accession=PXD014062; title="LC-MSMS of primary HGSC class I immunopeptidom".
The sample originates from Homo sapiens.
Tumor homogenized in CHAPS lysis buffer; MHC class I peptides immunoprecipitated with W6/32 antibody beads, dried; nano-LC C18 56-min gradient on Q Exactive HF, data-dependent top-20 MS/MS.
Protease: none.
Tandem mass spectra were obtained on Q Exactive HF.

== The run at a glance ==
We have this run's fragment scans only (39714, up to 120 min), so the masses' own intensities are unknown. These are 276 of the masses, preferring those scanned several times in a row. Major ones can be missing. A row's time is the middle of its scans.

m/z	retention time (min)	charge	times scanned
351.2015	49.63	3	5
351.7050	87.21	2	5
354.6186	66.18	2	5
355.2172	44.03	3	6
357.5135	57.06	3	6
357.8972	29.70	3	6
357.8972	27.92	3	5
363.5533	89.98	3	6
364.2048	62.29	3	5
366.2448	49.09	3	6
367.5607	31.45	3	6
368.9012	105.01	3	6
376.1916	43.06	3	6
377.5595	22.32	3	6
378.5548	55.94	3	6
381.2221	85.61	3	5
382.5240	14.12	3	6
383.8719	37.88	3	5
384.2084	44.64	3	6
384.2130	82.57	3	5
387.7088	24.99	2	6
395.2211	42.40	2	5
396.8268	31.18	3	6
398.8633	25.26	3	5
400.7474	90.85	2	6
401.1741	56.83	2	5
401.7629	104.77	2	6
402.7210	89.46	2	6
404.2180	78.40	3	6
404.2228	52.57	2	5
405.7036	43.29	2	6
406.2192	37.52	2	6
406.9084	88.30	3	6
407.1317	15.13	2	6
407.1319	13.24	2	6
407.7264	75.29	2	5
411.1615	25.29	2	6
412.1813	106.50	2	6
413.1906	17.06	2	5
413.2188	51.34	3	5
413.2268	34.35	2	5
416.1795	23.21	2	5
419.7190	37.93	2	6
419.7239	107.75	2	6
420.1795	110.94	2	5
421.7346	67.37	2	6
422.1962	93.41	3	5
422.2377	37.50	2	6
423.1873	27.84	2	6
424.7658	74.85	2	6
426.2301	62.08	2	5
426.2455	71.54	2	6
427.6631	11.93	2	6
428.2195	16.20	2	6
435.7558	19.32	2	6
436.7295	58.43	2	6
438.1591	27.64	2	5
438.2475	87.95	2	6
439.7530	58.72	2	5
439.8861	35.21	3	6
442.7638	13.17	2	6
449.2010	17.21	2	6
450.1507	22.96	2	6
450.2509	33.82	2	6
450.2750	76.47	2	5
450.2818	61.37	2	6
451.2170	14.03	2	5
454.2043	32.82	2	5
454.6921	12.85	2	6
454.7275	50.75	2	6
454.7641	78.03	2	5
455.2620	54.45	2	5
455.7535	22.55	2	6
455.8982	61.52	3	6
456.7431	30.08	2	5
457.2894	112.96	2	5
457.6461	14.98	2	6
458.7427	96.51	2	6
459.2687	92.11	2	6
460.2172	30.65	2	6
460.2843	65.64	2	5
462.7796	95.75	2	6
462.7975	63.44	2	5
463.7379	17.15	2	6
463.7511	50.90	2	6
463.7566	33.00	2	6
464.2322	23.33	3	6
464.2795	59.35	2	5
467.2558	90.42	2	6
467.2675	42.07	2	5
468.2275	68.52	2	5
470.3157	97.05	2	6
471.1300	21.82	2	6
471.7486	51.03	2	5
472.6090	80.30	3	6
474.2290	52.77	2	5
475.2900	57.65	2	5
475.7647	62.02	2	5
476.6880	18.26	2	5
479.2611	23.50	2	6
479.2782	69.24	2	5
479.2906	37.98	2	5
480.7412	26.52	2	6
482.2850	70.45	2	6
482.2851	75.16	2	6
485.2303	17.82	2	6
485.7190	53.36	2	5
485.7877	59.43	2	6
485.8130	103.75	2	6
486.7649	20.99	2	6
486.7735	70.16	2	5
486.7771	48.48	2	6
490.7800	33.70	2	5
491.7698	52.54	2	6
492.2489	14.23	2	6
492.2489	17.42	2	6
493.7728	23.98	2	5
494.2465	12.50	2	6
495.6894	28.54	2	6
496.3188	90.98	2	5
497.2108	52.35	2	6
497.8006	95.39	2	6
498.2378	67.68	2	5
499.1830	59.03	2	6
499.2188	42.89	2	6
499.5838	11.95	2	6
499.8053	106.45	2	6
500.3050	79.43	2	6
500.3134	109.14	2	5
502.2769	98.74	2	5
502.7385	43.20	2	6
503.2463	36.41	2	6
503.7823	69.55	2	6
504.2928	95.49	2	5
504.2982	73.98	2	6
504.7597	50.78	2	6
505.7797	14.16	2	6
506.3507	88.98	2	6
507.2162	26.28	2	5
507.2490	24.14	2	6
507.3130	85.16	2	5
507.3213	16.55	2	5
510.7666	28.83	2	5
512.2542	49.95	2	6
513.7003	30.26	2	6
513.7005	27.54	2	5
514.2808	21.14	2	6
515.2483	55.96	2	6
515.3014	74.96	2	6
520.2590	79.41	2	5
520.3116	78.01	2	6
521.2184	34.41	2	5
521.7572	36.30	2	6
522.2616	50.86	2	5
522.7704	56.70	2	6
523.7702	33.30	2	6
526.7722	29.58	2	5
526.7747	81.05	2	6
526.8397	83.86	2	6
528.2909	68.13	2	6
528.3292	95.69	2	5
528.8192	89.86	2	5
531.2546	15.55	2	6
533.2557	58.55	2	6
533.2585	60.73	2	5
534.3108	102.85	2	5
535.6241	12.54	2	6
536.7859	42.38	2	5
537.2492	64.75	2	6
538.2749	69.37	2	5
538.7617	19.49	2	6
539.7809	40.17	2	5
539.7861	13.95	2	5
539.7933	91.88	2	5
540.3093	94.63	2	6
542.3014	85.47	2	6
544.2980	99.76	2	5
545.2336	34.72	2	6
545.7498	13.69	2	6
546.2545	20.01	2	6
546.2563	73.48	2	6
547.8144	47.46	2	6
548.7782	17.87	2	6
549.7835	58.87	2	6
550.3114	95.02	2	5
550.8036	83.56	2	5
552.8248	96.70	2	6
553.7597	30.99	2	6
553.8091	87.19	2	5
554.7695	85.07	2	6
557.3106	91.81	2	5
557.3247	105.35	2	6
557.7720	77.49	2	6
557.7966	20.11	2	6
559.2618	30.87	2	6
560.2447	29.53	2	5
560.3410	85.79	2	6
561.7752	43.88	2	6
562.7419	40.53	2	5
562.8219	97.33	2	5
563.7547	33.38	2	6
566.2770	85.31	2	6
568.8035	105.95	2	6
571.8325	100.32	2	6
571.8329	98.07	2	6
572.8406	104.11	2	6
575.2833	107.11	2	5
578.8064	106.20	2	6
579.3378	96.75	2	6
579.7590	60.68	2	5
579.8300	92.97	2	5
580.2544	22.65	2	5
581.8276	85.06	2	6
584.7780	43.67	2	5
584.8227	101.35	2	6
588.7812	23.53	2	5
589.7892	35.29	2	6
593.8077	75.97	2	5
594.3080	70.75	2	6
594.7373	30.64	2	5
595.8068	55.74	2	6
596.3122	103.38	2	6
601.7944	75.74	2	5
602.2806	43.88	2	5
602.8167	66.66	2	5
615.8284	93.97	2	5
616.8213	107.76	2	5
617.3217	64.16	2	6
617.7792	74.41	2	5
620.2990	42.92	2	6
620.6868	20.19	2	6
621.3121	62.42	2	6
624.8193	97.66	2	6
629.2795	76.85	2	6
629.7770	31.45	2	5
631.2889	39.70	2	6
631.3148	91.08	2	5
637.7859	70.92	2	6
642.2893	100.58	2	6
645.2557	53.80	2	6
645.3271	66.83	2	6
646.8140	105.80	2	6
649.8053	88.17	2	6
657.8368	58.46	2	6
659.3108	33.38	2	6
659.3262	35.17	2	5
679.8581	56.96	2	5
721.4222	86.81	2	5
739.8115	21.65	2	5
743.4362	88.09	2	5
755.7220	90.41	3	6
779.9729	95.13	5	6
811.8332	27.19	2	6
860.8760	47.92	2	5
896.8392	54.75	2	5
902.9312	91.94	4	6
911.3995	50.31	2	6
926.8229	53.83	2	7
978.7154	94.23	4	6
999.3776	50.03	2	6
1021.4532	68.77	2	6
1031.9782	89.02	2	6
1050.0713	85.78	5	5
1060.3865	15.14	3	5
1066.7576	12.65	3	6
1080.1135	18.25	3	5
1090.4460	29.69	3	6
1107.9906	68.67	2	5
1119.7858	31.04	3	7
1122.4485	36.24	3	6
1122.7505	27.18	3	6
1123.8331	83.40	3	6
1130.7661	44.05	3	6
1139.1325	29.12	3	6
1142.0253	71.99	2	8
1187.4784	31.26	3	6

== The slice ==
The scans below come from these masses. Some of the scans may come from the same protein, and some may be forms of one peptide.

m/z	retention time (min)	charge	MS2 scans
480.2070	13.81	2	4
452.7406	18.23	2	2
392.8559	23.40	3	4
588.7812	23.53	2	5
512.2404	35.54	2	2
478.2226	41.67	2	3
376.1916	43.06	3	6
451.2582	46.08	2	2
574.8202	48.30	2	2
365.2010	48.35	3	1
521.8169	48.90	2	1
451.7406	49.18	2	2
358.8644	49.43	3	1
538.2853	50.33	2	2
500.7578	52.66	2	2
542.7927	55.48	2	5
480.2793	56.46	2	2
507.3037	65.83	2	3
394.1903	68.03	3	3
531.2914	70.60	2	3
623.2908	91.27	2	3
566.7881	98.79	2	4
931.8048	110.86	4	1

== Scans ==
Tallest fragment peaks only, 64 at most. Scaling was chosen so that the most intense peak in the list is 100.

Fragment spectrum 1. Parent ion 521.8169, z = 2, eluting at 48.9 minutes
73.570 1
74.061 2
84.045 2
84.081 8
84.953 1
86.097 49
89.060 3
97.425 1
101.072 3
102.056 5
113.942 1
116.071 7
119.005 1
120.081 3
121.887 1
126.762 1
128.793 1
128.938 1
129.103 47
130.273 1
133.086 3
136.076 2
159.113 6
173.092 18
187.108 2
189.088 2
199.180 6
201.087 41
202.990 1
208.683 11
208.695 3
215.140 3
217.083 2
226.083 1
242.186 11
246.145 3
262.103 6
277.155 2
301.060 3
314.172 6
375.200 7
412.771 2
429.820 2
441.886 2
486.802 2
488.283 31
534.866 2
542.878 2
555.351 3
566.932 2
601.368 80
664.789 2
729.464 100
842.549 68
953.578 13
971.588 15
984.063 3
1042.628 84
Possible peptides:
- AEIKIIREA [99%]
Fragment annotation:
84.045: imm E-H2O
84.081: imm K-NH3
86.097: imm L/I
102.056: imm E
173.092: a2
201.087: b2
242.186: int(IK)
314.172: b3
375.200: y3
412.771: b7^2
488.283: y4
555.351: b5
601.368: y5
729.464: y6
842.549: y7
953.578: b8
971.588: y8
1042.628: precursor

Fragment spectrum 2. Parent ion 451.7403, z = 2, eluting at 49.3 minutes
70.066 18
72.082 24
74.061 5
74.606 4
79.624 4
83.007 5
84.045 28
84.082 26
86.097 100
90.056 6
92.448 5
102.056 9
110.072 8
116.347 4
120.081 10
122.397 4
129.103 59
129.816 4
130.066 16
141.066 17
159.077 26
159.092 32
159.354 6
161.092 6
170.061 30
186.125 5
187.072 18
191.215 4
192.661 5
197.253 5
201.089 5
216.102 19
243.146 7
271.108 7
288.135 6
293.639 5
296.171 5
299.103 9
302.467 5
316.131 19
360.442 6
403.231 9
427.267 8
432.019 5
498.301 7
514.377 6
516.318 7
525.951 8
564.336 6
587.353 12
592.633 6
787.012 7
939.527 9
Possible peptides:
- WEALGGKAA [98%]
Fragment annotation:
84.045: imm E-H2O
84.082: imm K-NH3
86.097: imm L/I
90.056: y1
102.056: imm E
159.092: imm W
161.092: y2
243.146: int(GGK)
288.135: a2
316.131: b2
403.231: y5
516.318: y6
587.353: y7

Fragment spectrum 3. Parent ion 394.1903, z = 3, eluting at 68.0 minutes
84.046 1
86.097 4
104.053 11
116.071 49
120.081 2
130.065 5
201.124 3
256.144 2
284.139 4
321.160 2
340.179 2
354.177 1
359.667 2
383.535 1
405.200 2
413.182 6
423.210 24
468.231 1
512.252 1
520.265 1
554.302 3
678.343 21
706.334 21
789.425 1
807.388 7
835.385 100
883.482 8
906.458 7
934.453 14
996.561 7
Possible peptides:
- REHPWEVMP [99%]
Fragment annotation:
84.046: imm E-H2O
104.053: imm M
116.071: y1
256.144: int(PW-CO)
284.139: int(PW)
405.200: b3-H2O
413.182: int(PWE)
423.210: b3
512.252: int(PWEV)
520.265: b4
678.343: a5
706.334: b5
807.388: a6
835.385: b6
906.458: a7
934.453: b7

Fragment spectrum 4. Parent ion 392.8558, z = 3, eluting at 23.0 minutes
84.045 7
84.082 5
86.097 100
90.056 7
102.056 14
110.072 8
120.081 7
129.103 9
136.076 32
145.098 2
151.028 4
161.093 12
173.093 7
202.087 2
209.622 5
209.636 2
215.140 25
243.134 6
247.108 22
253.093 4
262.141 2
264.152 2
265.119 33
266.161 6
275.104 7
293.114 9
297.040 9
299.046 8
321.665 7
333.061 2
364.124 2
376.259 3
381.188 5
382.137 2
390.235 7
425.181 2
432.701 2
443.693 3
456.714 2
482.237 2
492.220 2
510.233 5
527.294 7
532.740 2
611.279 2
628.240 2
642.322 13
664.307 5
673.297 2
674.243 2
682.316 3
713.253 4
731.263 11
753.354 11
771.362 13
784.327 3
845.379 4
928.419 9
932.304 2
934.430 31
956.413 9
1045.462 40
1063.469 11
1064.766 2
Possible peptides:
- LEYEDHKTAA [99%]
Fragment annotation:
84.045: imm E-H2O
84.082: imm K-NH3
86.097: imm L/I
90.056: y1
102.056: imm E
110.072: imm H
136.076: imm Y
145.098: int(TA-CO)
161.093: y2
173.093: int(TA)
215.140: a2
243.134: b2
253.093: int(DH)
262.141: y3
264.152: y5^2
265.119: int(EY-CO)
266.161: int(HK)
275.104: int(EY-H2O)
293.114: int(EY)
321.665: y6^2
364.124: int(EDH-H2O)
381.188: int(DHK)
382.137: int(EDH)
390.235: y4
482.237: int(DHKT)
510.233: int(EDHK)
527.294: y5
642.322: y6
753.354: y7-H2O
771.362: y7
934.430: y8
1045.462: y9-H2O
1063.469: y9

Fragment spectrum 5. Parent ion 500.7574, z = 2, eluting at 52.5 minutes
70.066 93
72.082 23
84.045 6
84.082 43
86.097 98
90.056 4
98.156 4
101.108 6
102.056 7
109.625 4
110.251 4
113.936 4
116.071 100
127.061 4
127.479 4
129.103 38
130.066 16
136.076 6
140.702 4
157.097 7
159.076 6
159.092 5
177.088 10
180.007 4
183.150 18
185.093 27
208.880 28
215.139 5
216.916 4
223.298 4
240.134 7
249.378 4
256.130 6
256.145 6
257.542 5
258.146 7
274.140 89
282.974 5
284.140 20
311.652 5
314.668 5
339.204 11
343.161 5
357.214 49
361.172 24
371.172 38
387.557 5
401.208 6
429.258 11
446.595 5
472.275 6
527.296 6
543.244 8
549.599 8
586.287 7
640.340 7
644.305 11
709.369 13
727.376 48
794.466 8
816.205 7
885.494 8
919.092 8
Possible peptides:
- KEVPWSPSA [99%]
Fragment annotation:
70.066: imm P
72.082: imm V
84.045: imm E-H2O
84.082: imm K-NH3
90.056: y1
101.108: a1
102.056: imm E
157.097: int(SP-CO)
159.076: y2-H2O
159.092: imm W
177.088: y2
185.093: int(SP)
240.134: b2-H2O
256.130: y3-H2O
256.145: int(PW-CO)
258.146: b2
274.140: y3
284.140: int(PW)
339.204: b3-H2O
343.161: y4-H2O
357.214: b3
361.172: y4
371.172: int(PWS)
640.340: b5
644.305: y6
709.369: b6-H2O
727.376: b6

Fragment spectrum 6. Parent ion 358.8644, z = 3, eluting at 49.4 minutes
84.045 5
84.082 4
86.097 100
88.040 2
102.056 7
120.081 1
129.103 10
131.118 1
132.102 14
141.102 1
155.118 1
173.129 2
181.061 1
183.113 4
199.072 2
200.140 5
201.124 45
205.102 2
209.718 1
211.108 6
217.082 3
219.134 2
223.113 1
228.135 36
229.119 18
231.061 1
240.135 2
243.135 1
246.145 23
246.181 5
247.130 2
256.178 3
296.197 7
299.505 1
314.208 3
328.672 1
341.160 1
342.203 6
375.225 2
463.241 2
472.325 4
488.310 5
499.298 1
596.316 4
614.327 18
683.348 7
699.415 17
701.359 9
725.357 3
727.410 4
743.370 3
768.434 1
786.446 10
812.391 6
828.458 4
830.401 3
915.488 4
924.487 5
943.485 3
Possible peptides:
- RVKDDIESL [99%]
Fragment annotation:
84.045: imm E-H2O
84.082: imm K-NH3
86.097: imm L/I
88.040: imm D
102.056: imm E
132.102: y1
199.072: int(ES-H2O)
201.124: y2-H2O
217.082: int(ES)
219.134: y2
229.119: int(DI)
231.061: int(DD)
243.135: int(IE)
256.178: b2
463.241: b8-H2O^2
499.298: b4
596.316: b5-H2O
614.327: b5
699.415: a6
727.410: b6
915.488: a8
943.485: b8

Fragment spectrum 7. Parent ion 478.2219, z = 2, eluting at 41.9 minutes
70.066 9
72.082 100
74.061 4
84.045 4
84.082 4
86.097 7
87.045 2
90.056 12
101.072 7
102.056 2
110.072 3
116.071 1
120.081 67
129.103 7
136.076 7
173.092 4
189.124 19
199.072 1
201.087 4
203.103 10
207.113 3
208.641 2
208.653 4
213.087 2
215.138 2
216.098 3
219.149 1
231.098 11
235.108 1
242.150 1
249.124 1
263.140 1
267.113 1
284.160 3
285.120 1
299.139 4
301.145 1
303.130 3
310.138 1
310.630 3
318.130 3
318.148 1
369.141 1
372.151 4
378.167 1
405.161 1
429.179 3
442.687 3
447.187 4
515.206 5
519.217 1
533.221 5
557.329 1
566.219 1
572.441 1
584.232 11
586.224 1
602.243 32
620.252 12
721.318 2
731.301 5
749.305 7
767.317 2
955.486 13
Possible peptides:
- TESSQSFVA [99%]
Fragment annotation:
72.082: imm V
74.061: a1
84.045: imm E-H2O
90.056: y1
101.072: imm Q
102.056: imm E
120.081: imm F
189.124: y2
203.103: a2
207.113: int(SF-CO)
213.087: b2-H2O
216.098: int(SQ)
231.098: b2
235.108: int(SF)
285.120: int(SSQ-H2O)
303.130: int(SSQ)
318.130: b3
405.161: b4
515.206: b5-H2O
533.221: b5
602.243: b6-H2O
620.252: b6
749.305: b7-H2O
767.317: b7

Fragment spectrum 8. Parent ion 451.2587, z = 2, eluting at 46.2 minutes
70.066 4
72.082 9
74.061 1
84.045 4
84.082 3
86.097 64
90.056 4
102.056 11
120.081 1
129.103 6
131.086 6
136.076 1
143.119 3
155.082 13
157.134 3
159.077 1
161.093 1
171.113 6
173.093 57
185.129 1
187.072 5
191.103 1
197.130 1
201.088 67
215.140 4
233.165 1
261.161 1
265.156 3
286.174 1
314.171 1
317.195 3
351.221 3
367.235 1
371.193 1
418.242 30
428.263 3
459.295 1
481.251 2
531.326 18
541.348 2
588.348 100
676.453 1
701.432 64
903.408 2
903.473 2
Possible peptides:
- AELGLTRAA [99%]
Fragment annotation:
74.061: imm T
84.045: imm E-H2O
86.097: imm L/I
90.056: y1
102.056: imm E
143.119: int(LG-CO)
161.093: y2
171.113: int(LG)
173.093: a2
197.130: int(LT-H2O)
201.088: b2
215.140: int(LT)
286.174: a3
314.171: b3
317.195: y3
351.221: y7^2
371.193: b4
418.242: y4
428.263: int(GLTR)
531.326: y5
588.348: y6
701.432: y7

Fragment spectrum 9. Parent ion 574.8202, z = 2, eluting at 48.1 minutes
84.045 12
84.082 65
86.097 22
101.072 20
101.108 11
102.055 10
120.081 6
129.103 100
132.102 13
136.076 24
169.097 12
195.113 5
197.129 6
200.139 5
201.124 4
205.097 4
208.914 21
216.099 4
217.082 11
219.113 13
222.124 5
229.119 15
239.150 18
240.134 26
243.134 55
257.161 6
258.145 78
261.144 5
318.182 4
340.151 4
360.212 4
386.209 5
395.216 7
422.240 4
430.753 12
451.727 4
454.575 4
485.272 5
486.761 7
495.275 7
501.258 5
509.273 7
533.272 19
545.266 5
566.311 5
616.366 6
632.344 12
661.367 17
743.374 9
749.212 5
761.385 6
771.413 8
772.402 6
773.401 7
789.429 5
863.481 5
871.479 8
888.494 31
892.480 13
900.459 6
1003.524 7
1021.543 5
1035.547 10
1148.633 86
Possible peptides:
- KQFEKQVEL [99%]
Fragment annotation:
84.045: imm E-H2O
84.082: imm K-NH3
86.097: imm L/I
101.072: imm Q
101.108: a1
102.055: imm E
120.081: imm F
132.102: y1
239.150: b2-H2O
240.134: b2-NH3
243.134: y2-H2O
257.161: b2
261.144: y2
360.212: y3
386.209: b6-H2O^2
395.216: b6^2
485.272: int(EKQV)
509.273: b8^2
533.272: b4
566.311: precursor-NH3^2
616.366: y5
661.367: b5
771.413: b6-H2O
772.402: b6-NH3
789.429: b6
888.494: b7
892.480: y7
1148.633: precursor

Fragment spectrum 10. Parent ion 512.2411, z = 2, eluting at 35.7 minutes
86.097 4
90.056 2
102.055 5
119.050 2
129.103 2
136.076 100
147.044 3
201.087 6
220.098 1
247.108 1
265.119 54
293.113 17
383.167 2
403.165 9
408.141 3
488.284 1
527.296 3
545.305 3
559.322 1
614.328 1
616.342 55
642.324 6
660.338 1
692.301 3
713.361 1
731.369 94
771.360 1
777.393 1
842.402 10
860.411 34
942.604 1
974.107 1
Possible peptides:
- YEDGARIEA [99%]
Fragment annotation:
86.097: imm L/I
90.056: y1
102.055: imm E
136.076: imm Y
201.087: y2-H2O
265.119: a2
293.113: b2
408.141: b3
488.284: y4
559.322: y5
616.342: y6
692.301: b6
713.361: y7-H2O
731.369: y7
842.402: y8-H2O
860.411: y8

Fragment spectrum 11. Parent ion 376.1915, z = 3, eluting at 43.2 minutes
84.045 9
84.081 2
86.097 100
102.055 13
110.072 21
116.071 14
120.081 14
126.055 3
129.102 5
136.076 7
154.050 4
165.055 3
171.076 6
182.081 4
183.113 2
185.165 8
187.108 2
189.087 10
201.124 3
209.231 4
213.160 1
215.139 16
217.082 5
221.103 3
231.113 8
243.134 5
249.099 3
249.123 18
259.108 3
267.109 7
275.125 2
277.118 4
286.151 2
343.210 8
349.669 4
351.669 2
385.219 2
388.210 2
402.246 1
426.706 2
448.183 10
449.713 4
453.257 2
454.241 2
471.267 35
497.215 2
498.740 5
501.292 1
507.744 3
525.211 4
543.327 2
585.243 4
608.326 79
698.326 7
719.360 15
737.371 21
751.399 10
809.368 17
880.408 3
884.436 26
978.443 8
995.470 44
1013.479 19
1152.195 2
Possible peptides:
- LEFEHQRAP [99%]
Fragment annotation:
84.045: imm E-H2O
86.097: imm L/I
102.055: imm E
110.072: imm H
116.071: y1
120.081: imm F
187.108: y2
215.139: a2
243.134: b2
249.099: int(EH-H2O)
249.123: int(EF-CO)
259.108: int(EF-H2O)
267.109: int(EH)
277.118: int(EF)
343.210: y3
453.257: y4-H2O
454.241: y4-NH3
471.267: y4
608.326: y5
719.360: y6-H2O
737.371: y6
884.436: y7
995.470: y8-H2O
1013.479: y8

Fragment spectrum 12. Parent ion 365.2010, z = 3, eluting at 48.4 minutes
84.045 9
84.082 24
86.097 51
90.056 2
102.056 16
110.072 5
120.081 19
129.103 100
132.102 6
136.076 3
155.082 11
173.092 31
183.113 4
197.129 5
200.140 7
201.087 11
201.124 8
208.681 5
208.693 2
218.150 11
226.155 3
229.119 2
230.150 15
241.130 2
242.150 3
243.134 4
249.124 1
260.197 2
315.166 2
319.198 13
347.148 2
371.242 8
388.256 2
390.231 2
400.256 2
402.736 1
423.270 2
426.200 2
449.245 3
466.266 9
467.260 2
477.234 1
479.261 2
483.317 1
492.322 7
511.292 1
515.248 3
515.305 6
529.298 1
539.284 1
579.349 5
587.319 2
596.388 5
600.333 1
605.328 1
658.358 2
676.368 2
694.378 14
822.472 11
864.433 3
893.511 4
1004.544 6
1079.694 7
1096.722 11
Possible peptides:
- AEAKDLFTKA [99%]
Fragment annotation:
84.045: imm E-H2O
84.082: imm K-NH3
86.097: imm L/I
90.056: y1
102.056: imm E
120.081: imm F
173.092: a2
200.140: y2-H2O
201.087: b2
201.124: y2-NH3
218.150: y2
229.119: int(DL)
230.150: int(TK)
249.124: b5-H2O^2
315.166: int(AKD)
319.198: y3
402.736: y7-H2O^2
449.245: y4-NH3
466.266: y4
477.234: int(DLFT)
515.248: b5
579.349: y5
676.368: y6-H2O
694.378: y6
822.472: y7
893.511: y8
1004.544: b9

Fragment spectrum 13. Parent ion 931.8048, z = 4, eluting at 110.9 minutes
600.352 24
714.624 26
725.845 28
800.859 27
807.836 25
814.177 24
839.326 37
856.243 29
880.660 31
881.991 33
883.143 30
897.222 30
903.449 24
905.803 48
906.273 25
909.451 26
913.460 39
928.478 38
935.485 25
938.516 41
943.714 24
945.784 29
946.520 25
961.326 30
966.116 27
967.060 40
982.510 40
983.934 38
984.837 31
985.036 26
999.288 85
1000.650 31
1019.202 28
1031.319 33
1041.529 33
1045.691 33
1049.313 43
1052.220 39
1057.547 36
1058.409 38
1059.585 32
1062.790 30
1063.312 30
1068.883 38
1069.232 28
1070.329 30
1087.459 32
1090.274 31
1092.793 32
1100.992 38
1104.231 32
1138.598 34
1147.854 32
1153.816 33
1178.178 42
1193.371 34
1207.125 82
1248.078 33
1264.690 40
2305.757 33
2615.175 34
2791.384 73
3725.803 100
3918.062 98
Possible peptides: unassigned

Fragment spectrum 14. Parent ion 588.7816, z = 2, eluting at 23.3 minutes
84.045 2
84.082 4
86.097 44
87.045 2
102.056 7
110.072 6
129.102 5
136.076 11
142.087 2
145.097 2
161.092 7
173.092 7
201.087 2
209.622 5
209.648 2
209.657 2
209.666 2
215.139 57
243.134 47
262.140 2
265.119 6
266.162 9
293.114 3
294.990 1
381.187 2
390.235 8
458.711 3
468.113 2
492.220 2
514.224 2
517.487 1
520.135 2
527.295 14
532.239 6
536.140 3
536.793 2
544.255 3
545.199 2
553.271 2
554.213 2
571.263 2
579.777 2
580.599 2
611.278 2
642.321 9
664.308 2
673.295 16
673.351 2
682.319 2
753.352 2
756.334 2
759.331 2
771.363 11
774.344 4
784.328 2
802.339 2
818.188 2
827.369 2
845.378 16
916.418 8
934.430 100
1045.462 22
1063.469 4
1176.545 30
The same neutral mass as scan 4, at another charge and at about the same time. The peaks in common include scan 4's y2, y3, y4, y5, y6, y7, y8 and y9.
Possible peptides:
- LEYEDHKTAA [99%]
Fragment annotation:
84.045: imm E-H2O
84.082: imm K-NH3
86.097: imm L/I
102.056: imm E
110.072: imm H
136.076: imm Y
145.097: int(TA-CO)
161.092: y2
173.092: int(TA)
215.139: a2
243.134: b2
262.140: y3
265.119: int(EY-CO)
266.162: int(HK)
293.114: int(EY)
381.187: int(DHK)
390.235: y4
458.711: y8-H2O^2
527.295: y5
532.239: y9^2
544.255: b9^2
545.199: int(YEDH)
579.777: precursor-H2O^2
642.321: y6
753.352: y7-H2O
771.363: y7
916.418: y8-H2O
934.430: y8
1045.462: y9-H2O
1063.469: y9

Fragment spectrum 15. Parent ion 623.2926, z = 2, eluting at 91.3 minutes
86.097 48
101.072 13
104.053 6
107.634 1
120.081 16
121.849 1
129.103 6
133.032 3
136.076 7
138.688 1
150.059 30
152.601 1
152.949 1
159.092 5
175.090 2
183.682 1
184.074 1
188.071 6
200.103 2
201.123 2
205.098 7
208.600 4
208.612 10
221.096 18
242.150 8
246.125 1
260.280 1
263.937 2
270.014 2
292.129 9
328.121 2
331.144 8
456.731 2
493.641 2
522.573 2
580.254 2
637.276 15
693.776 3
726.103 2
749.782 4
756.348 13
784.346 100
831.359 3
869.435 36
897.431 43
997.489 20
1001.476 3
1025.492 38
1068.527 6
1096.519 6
Possible peptides:
- REYMGFIQAM [99%]
Fragment annotation:
86.097: imm L/I
101.072: imm Q
104.053: imm M
120.081: imm F
136.076: imm Y
150.059: y1
200.103: int(QA)
205.098: int(GF)
221.096: y2
242.150: int(IQ)
331.144: y3-H2O
580.254: b4
637.276: b5
756.348: a6
784.346: b6
869.435: a7
897.431: b7
997.489: a8
1025.492: b8
1068.527: a9
1096.519: b9

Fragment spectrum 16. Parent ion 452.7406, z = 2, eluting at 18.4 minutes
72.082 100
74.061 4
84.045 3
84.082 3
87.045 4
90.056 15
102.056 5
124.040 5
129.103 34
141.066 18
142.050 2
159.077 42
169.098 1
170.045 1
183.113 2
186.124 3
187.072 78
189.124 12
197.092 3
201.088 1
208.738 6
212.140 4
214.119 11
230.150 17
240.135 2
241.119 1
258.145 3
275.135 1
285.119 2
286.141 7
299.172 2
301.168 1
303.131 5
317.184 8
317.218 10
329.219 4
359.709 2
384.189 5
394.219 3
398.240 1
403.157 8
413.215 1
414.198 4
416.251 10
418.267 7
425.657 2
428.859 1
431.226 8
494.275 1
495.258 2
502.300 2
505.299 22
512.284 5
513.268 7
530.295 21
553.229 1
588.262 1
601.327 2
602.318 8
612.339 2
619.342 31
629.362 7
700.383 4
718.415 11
Possible peptides:
- GEVNSTKVA [99%]
Fragment annotation:
72.082: imm V
74.061: imm T
84.045: imm E-H2O
84.082: imm K-NH3
90.056: y1
102.056: imm E
159.077: a2
186.124: int(VN-CO)
187.072: b2
189.124: y2
212.140: int(TK-H2O)
214.119: int(VN)
230.150: int(TK)
258.145: a3
285.119: int(NST-H2O)
286.141: b3
299.172: int(STK-H2O)
301.168: y6-H2O^2
303.131: int(NST)
317.184: int(STK)
317.218: y3
329.219: int(TKV)
359.709: y7^2
416.251: int(STKV)
418.267: y4
431.226: int(NSTK)
505.299: y5
588.262: b6
601.327: y6-H2O
602.318: y6-NH3
619.342: y6
718.415: y7

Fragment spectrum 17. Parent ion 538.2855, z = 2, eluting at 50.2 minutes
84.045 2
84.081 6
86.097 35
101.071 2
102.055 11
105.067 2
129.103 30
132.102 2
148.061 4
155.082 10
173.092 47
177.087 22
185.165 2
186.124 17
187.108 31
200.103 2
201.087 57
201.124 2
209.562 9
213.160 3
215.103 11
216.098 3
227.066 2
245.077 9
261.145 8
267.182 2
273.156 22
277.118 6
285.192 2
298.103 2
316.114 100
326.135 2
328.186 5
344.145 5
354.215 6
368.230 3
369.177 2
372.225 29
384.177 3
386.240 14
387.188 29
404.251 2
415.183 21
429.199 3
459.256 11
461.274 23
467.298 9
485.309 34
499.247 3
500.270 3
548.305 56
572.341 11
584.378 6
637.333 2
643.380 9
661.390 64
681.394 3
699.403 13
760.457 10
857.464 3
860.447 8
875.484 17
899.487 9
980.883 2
Possible peptides:
- AEDVLSGKVSA [99%]
Fragment annotation:
84.045: imm E-H2O
84.081: imm K-NH3
86.097: imm L/I
102.055: imm E
173.092: a2
177.087: y2
185.165: int(VL-CO)
186.124: int(GK)
187.108: int(VS)
201.087: b2
201.124: int(LS)
213.160: int(VL)
215.103: int(DV)
227.066: int(ED-H2O)
245.077: int(ED)
273.156: int(SGK)
285.192: int(GKV)
298.103: b3-H2O
316.114: b3
326.135: int(EDV-H2O)
328.186: int(DVL)
344.145: int(EDV)
372.225: int(SGKV)
386.240: y4-H2O
387.188: a4
404.251: y4
415.183: b4
461.274: y5
548.305: y6
643.380: y7-H2O
661.390: y7
760.457: y8
875.484: y9
899.487: b9

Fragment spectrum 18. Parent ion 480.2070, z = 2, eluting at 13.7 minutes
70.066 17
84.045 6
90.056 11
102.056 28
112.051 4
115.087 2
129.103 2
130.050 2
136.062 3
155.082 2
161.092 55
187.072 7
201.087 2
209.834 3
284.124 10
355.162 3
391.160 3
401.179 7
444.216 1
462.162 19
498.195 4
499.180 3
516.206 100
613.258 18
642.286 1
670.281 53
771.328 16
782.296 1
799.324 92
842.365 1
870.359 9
Possible peptides:
- REDDPGEAA [99%]
Fragment annotation:
70.066: imm P
84.045: imm E-H2O
90.056: y1
102.056: imm E
155.082: int(PG)
161.092: y2
187.072: int(GE)
201.087: int(EA)
284.124: int(PGE)
355.162: int(PGEA)
391.160: b7-H2O^2
401.179: b3
498.195: b4-H2O
499.180: b4-NH3
516.206: b4
613.258: b5
642.286: a6
670.281: b6
771.328: a7
782.296: b7-NH3
799.324: b7
842.365: a8
870.359: b8

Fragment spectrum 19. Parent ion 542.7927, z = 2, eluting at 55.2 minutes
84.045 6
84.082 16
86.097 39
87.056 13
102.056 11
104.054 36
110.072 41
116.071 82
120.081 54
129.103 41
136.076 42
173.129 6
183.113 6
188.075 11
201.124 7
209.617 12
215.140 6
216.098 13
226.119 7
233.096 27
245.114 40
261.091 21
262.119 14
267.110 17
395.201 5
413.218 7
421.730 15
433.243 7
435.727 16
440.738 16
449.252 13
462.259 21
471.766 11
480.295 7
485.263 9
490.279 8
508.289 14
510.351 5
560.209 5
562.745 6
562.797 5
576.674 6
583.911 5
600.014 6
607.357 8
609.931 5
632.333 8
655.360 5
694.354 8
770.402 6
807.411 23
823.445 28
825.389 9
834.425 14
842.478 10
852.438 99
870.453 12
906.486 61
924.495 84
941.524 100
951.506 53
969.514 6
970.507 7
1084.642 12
Possible peptides:
- HEKIFNTVP [99%]
Fragment annotation:
84.045: imm E-H2O
84.082: imm K-NH3
86.097: imm L/I
87.056: imm N
102.056: imm E
110.072: imm H
116.071: y1
120.081: imm F
215.140: y2
267.110: b2
395.201: b3
435.727: b7^2
480.295: a4
485.263: b8^2
490.279: b4-H2O
508.289: b4
655.360: b5
852.438: b7-H2O
870.453: b7
941.524: a8
951.506: b8-H2O
969.514: b8

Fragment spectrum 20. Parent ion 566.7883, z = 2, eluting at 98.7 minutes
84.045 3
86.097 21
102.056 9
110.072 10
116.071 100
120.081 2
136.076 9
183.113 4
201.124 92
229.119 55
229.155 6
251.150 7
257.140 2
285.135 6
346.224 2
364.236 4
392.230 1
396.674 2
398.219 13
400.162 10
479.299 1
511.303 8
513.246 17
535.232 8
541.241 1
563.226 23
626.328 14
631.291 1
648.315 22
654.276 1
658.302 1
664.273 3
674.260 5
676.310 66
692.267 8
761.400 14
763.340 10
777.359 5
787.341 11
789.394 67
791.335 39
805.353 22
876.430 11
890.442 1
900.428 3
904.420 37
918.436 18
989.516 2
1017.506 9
Possible peptides:
- VEYDFHLLP [90%]
- DLWNFLDIP [10%]
Different peptides fit this precursor.
Fragment annotation (top candidate):
84.045: imm E-H2O
86.097: imm L/I
102.056: imm E
110.072: imm H
116.071: y1
120.081: imm F
136.076: imm Y
201.124: a2
229.119: b2
229.155: y2
251.150: int(HL)
257.140: int(FH-CO)
285.135: int(FH)
364.236: int(HLL)
398.219: int(FHL)
400.162: int(DFH)
479.299: y4
511.303: int(FHLL)
513.246: int(DFHL)
563.226: int(YDFH)
654.276: b5
763.340: a6
791.335: b6
876.430: a7
904.420: b7
989.516: a8
1017.506: b8

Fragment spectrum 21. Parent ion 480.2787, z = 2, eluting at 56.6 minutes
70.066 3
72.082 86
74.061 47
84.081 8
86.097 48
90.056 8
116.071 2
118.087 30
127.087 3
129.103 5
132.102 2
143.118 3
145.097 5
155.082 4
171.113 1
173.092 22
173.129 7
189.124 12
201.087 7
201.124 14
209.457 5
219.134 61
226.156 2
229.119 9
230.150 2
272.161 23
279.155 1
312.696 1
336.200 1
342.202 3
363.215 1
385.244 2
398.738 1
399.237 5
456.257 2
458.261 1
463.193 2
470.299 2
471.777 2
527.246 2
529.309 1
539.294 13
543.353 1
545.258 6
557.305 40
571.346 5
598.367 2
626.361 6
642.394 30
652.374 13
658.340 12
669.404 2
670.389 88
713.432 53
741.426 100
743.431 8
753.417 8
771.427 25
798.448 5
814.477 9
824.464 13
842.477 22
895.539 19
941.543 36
Possible peptides:
- REIGTLATV [99%]
Fragment annotation:
72.082: imm V
74.061: imm T
86.097: imm L/I
118.087: y1
143.118: int(IG-CO)
145.097: int(AT-CO)
155.082: int(AT-H2O)
171.113: int(IG)
173.092: int(AT)
201.124: y2-H2O
219.134: y2
272.161: y3-H2O
279.155: b5^2
385.244: y4-H2O
399.237: b3
456.257: b4
529.309: a5
539.294: b5-H2O
557.305: b5
642.394: a6
652.374: b6-H2O
670.389: b6
713.432: a7
741.426: b7
814.477: a8
824.464: b8-H2O
842.477: b8

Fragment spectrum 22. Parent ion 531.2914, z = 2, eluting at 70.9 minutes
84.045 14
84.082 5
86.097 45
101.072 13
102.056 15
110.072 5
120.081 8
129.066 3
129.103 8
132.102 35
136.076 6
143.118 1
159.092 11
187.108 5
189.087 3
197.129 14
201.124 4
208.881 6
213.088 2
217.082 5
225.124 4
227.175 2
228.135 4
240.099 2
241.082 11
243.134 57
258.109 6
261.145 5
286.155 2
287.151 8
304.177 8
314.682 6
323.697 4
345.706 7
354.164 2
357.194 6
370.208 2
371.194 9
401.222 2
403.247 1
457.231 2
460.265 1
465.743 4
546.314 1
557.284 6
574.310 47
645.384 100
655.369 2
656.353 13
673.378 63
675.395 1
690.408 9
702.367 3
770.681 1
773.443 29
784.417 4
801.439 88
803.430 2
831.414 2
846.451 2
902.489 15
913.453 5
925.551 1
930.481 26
Possible peptides:
- FRVGNVQEL [99%]
Fragment annotation:
84.045: imm E-H2O
86.097: imm L/I
101.072: imm Q
102.056: imm E
120.081: imm F
132.102: y1
228.135: int(VQ)
240.099: int(QE-H2O)
243.134: y2-H2O
258.109: int(QE)
261.145: y2
287.151: b2-NH3
304.177: b2
370.208: int(VGNV)
371.194: y3-H2O
401.222: b7^2
403.247: b3
457.231: b8-NH3^2
460.265: b4
465.743: b8^2
546.314: a5
557.284: b5-NH3
574.310: b5
645.384: a6
655.369: b6-H2O
656.353: b6-NH3
673.378: b6
773.443: a7
784.417: b7-NH3
801.439: b7
902.489: a8
913.453: b8-NH3
930.481: b8

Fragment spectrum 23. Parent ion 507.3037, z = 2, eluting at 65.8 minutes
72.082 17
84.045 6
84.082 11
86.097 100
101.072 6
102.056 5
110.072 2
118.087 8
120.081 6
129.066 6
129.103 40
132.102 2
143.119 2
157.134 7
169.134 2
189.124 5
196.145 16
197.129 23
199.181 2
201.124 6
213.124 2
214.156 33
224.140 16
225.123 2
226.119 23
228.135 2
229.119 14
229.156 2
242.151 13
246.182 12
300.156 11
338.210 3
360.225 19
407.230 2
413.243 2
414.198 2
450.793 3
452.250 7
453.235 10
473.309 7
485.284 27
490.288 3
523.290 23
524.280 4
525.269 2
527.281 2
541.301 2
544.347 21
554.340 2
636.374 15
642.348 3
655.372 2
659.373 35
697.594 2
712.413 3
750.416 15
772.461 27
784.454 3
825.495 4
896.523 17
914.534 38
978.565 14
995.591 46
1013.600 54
Possible peptides:
- QIIDAINKV [99%]
Fragment annotation:
72.082: imm V
84.045: imm Q-NH3
84.082: imm K-NH3
86.097: imm L/I
101.072: a1
118.087: y1
201.124: int(ID-CO)
214.156: a2
224.140: b2-H2O
225.123: b2-NH3
228.135: int(IN)
229.119: int(ID)
229.156: y2-NH3
242.151: b2
246.182: y2
300.156: int(IDA)
338.210: b3-NH3
360.225: y3
413.243: int(IIDA)
414.198: int(DAIN)
452.250: b4-H2O
453.235: b4-NH3
473.309: y4
523.290: b5-H2O
541.301: b5
544.347: y5
636.374: b6-H2O
642.348: y6-NH3
659.373: y6
750.416: b7-H2O
772.461: y7
896.523: b8
1013.600: precursor

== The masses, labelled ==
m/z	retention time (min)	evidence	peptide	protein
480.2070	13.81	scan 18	REDDPGEAA	NUP107
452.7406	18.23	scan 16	GEVNSTKVA	SCAF11
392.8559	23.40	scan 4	LEYEDHKTAA	SYNCRIP
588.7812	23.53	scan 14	LEYEDHKTAA	SYNCRIP
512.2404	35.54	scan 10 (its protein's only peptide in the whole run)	YEDGARIEA	PGAM5 (rests on one peptide)
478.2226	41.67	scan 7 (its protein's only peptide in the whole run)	TESSQSFVA	PJA2 (rests on one peptide)
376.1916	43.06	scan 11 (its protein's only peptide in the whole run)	LEFEHQRAP	GANAB (rests on one peptide)
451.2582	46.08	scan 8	AELGLTRAA	ASB6
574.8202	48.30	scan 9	KQFEKQVEL	DYNC1H1
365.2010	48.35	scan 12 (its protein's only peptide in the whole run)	AEAKDLFTKA	DAAM1 (rests on one peptide)
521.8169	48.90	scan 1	AEIKIIREA	SPART
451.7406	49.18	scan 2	WEALGGKAA	GSN
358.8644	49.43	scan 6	RVKDDIESL	DYNC1H1
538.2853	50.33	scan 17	AEDVLSGKVSA	EIF3F
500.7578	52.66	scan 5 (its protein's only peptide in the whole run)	KEVPWSPSA	PRRC2B (rests on one peptide)
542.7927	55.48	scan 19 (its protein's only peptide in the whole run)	HEKIFNTVP	ARHGAP26 (rests on one peptide)
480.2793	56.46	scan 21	REIGTLATV	ABI3
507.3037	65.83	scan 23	QIIDAINKV	COL6A3
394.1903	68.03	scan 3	REHPWEVMP	RPSA2 (or a close relative)
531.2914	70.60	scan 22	FRVGNVQEL	COL6A3
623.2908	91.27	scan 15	REYMGFIQAM	AKAP17A
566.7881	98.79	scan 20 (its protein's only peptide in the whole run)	VEYDFHLLP	ADSS2 (rests on one peptide)
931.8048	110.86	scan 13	unknown	-

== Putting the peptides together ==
- Scans 6 and 9: 2 peptides of Cytoplasmic dynein 1 heavy chain 1 (DYNC1H1, Q14204). These scans cover residues 611-619 and 1181-1189 of its 4646 residues.
- Scans 22 and 23: 2 peptides of Collagen alpha-3(VI) chain (COL6A3, P12111). These scans cover residues 1701-1709 and 1797-1805 of its 3177 residues.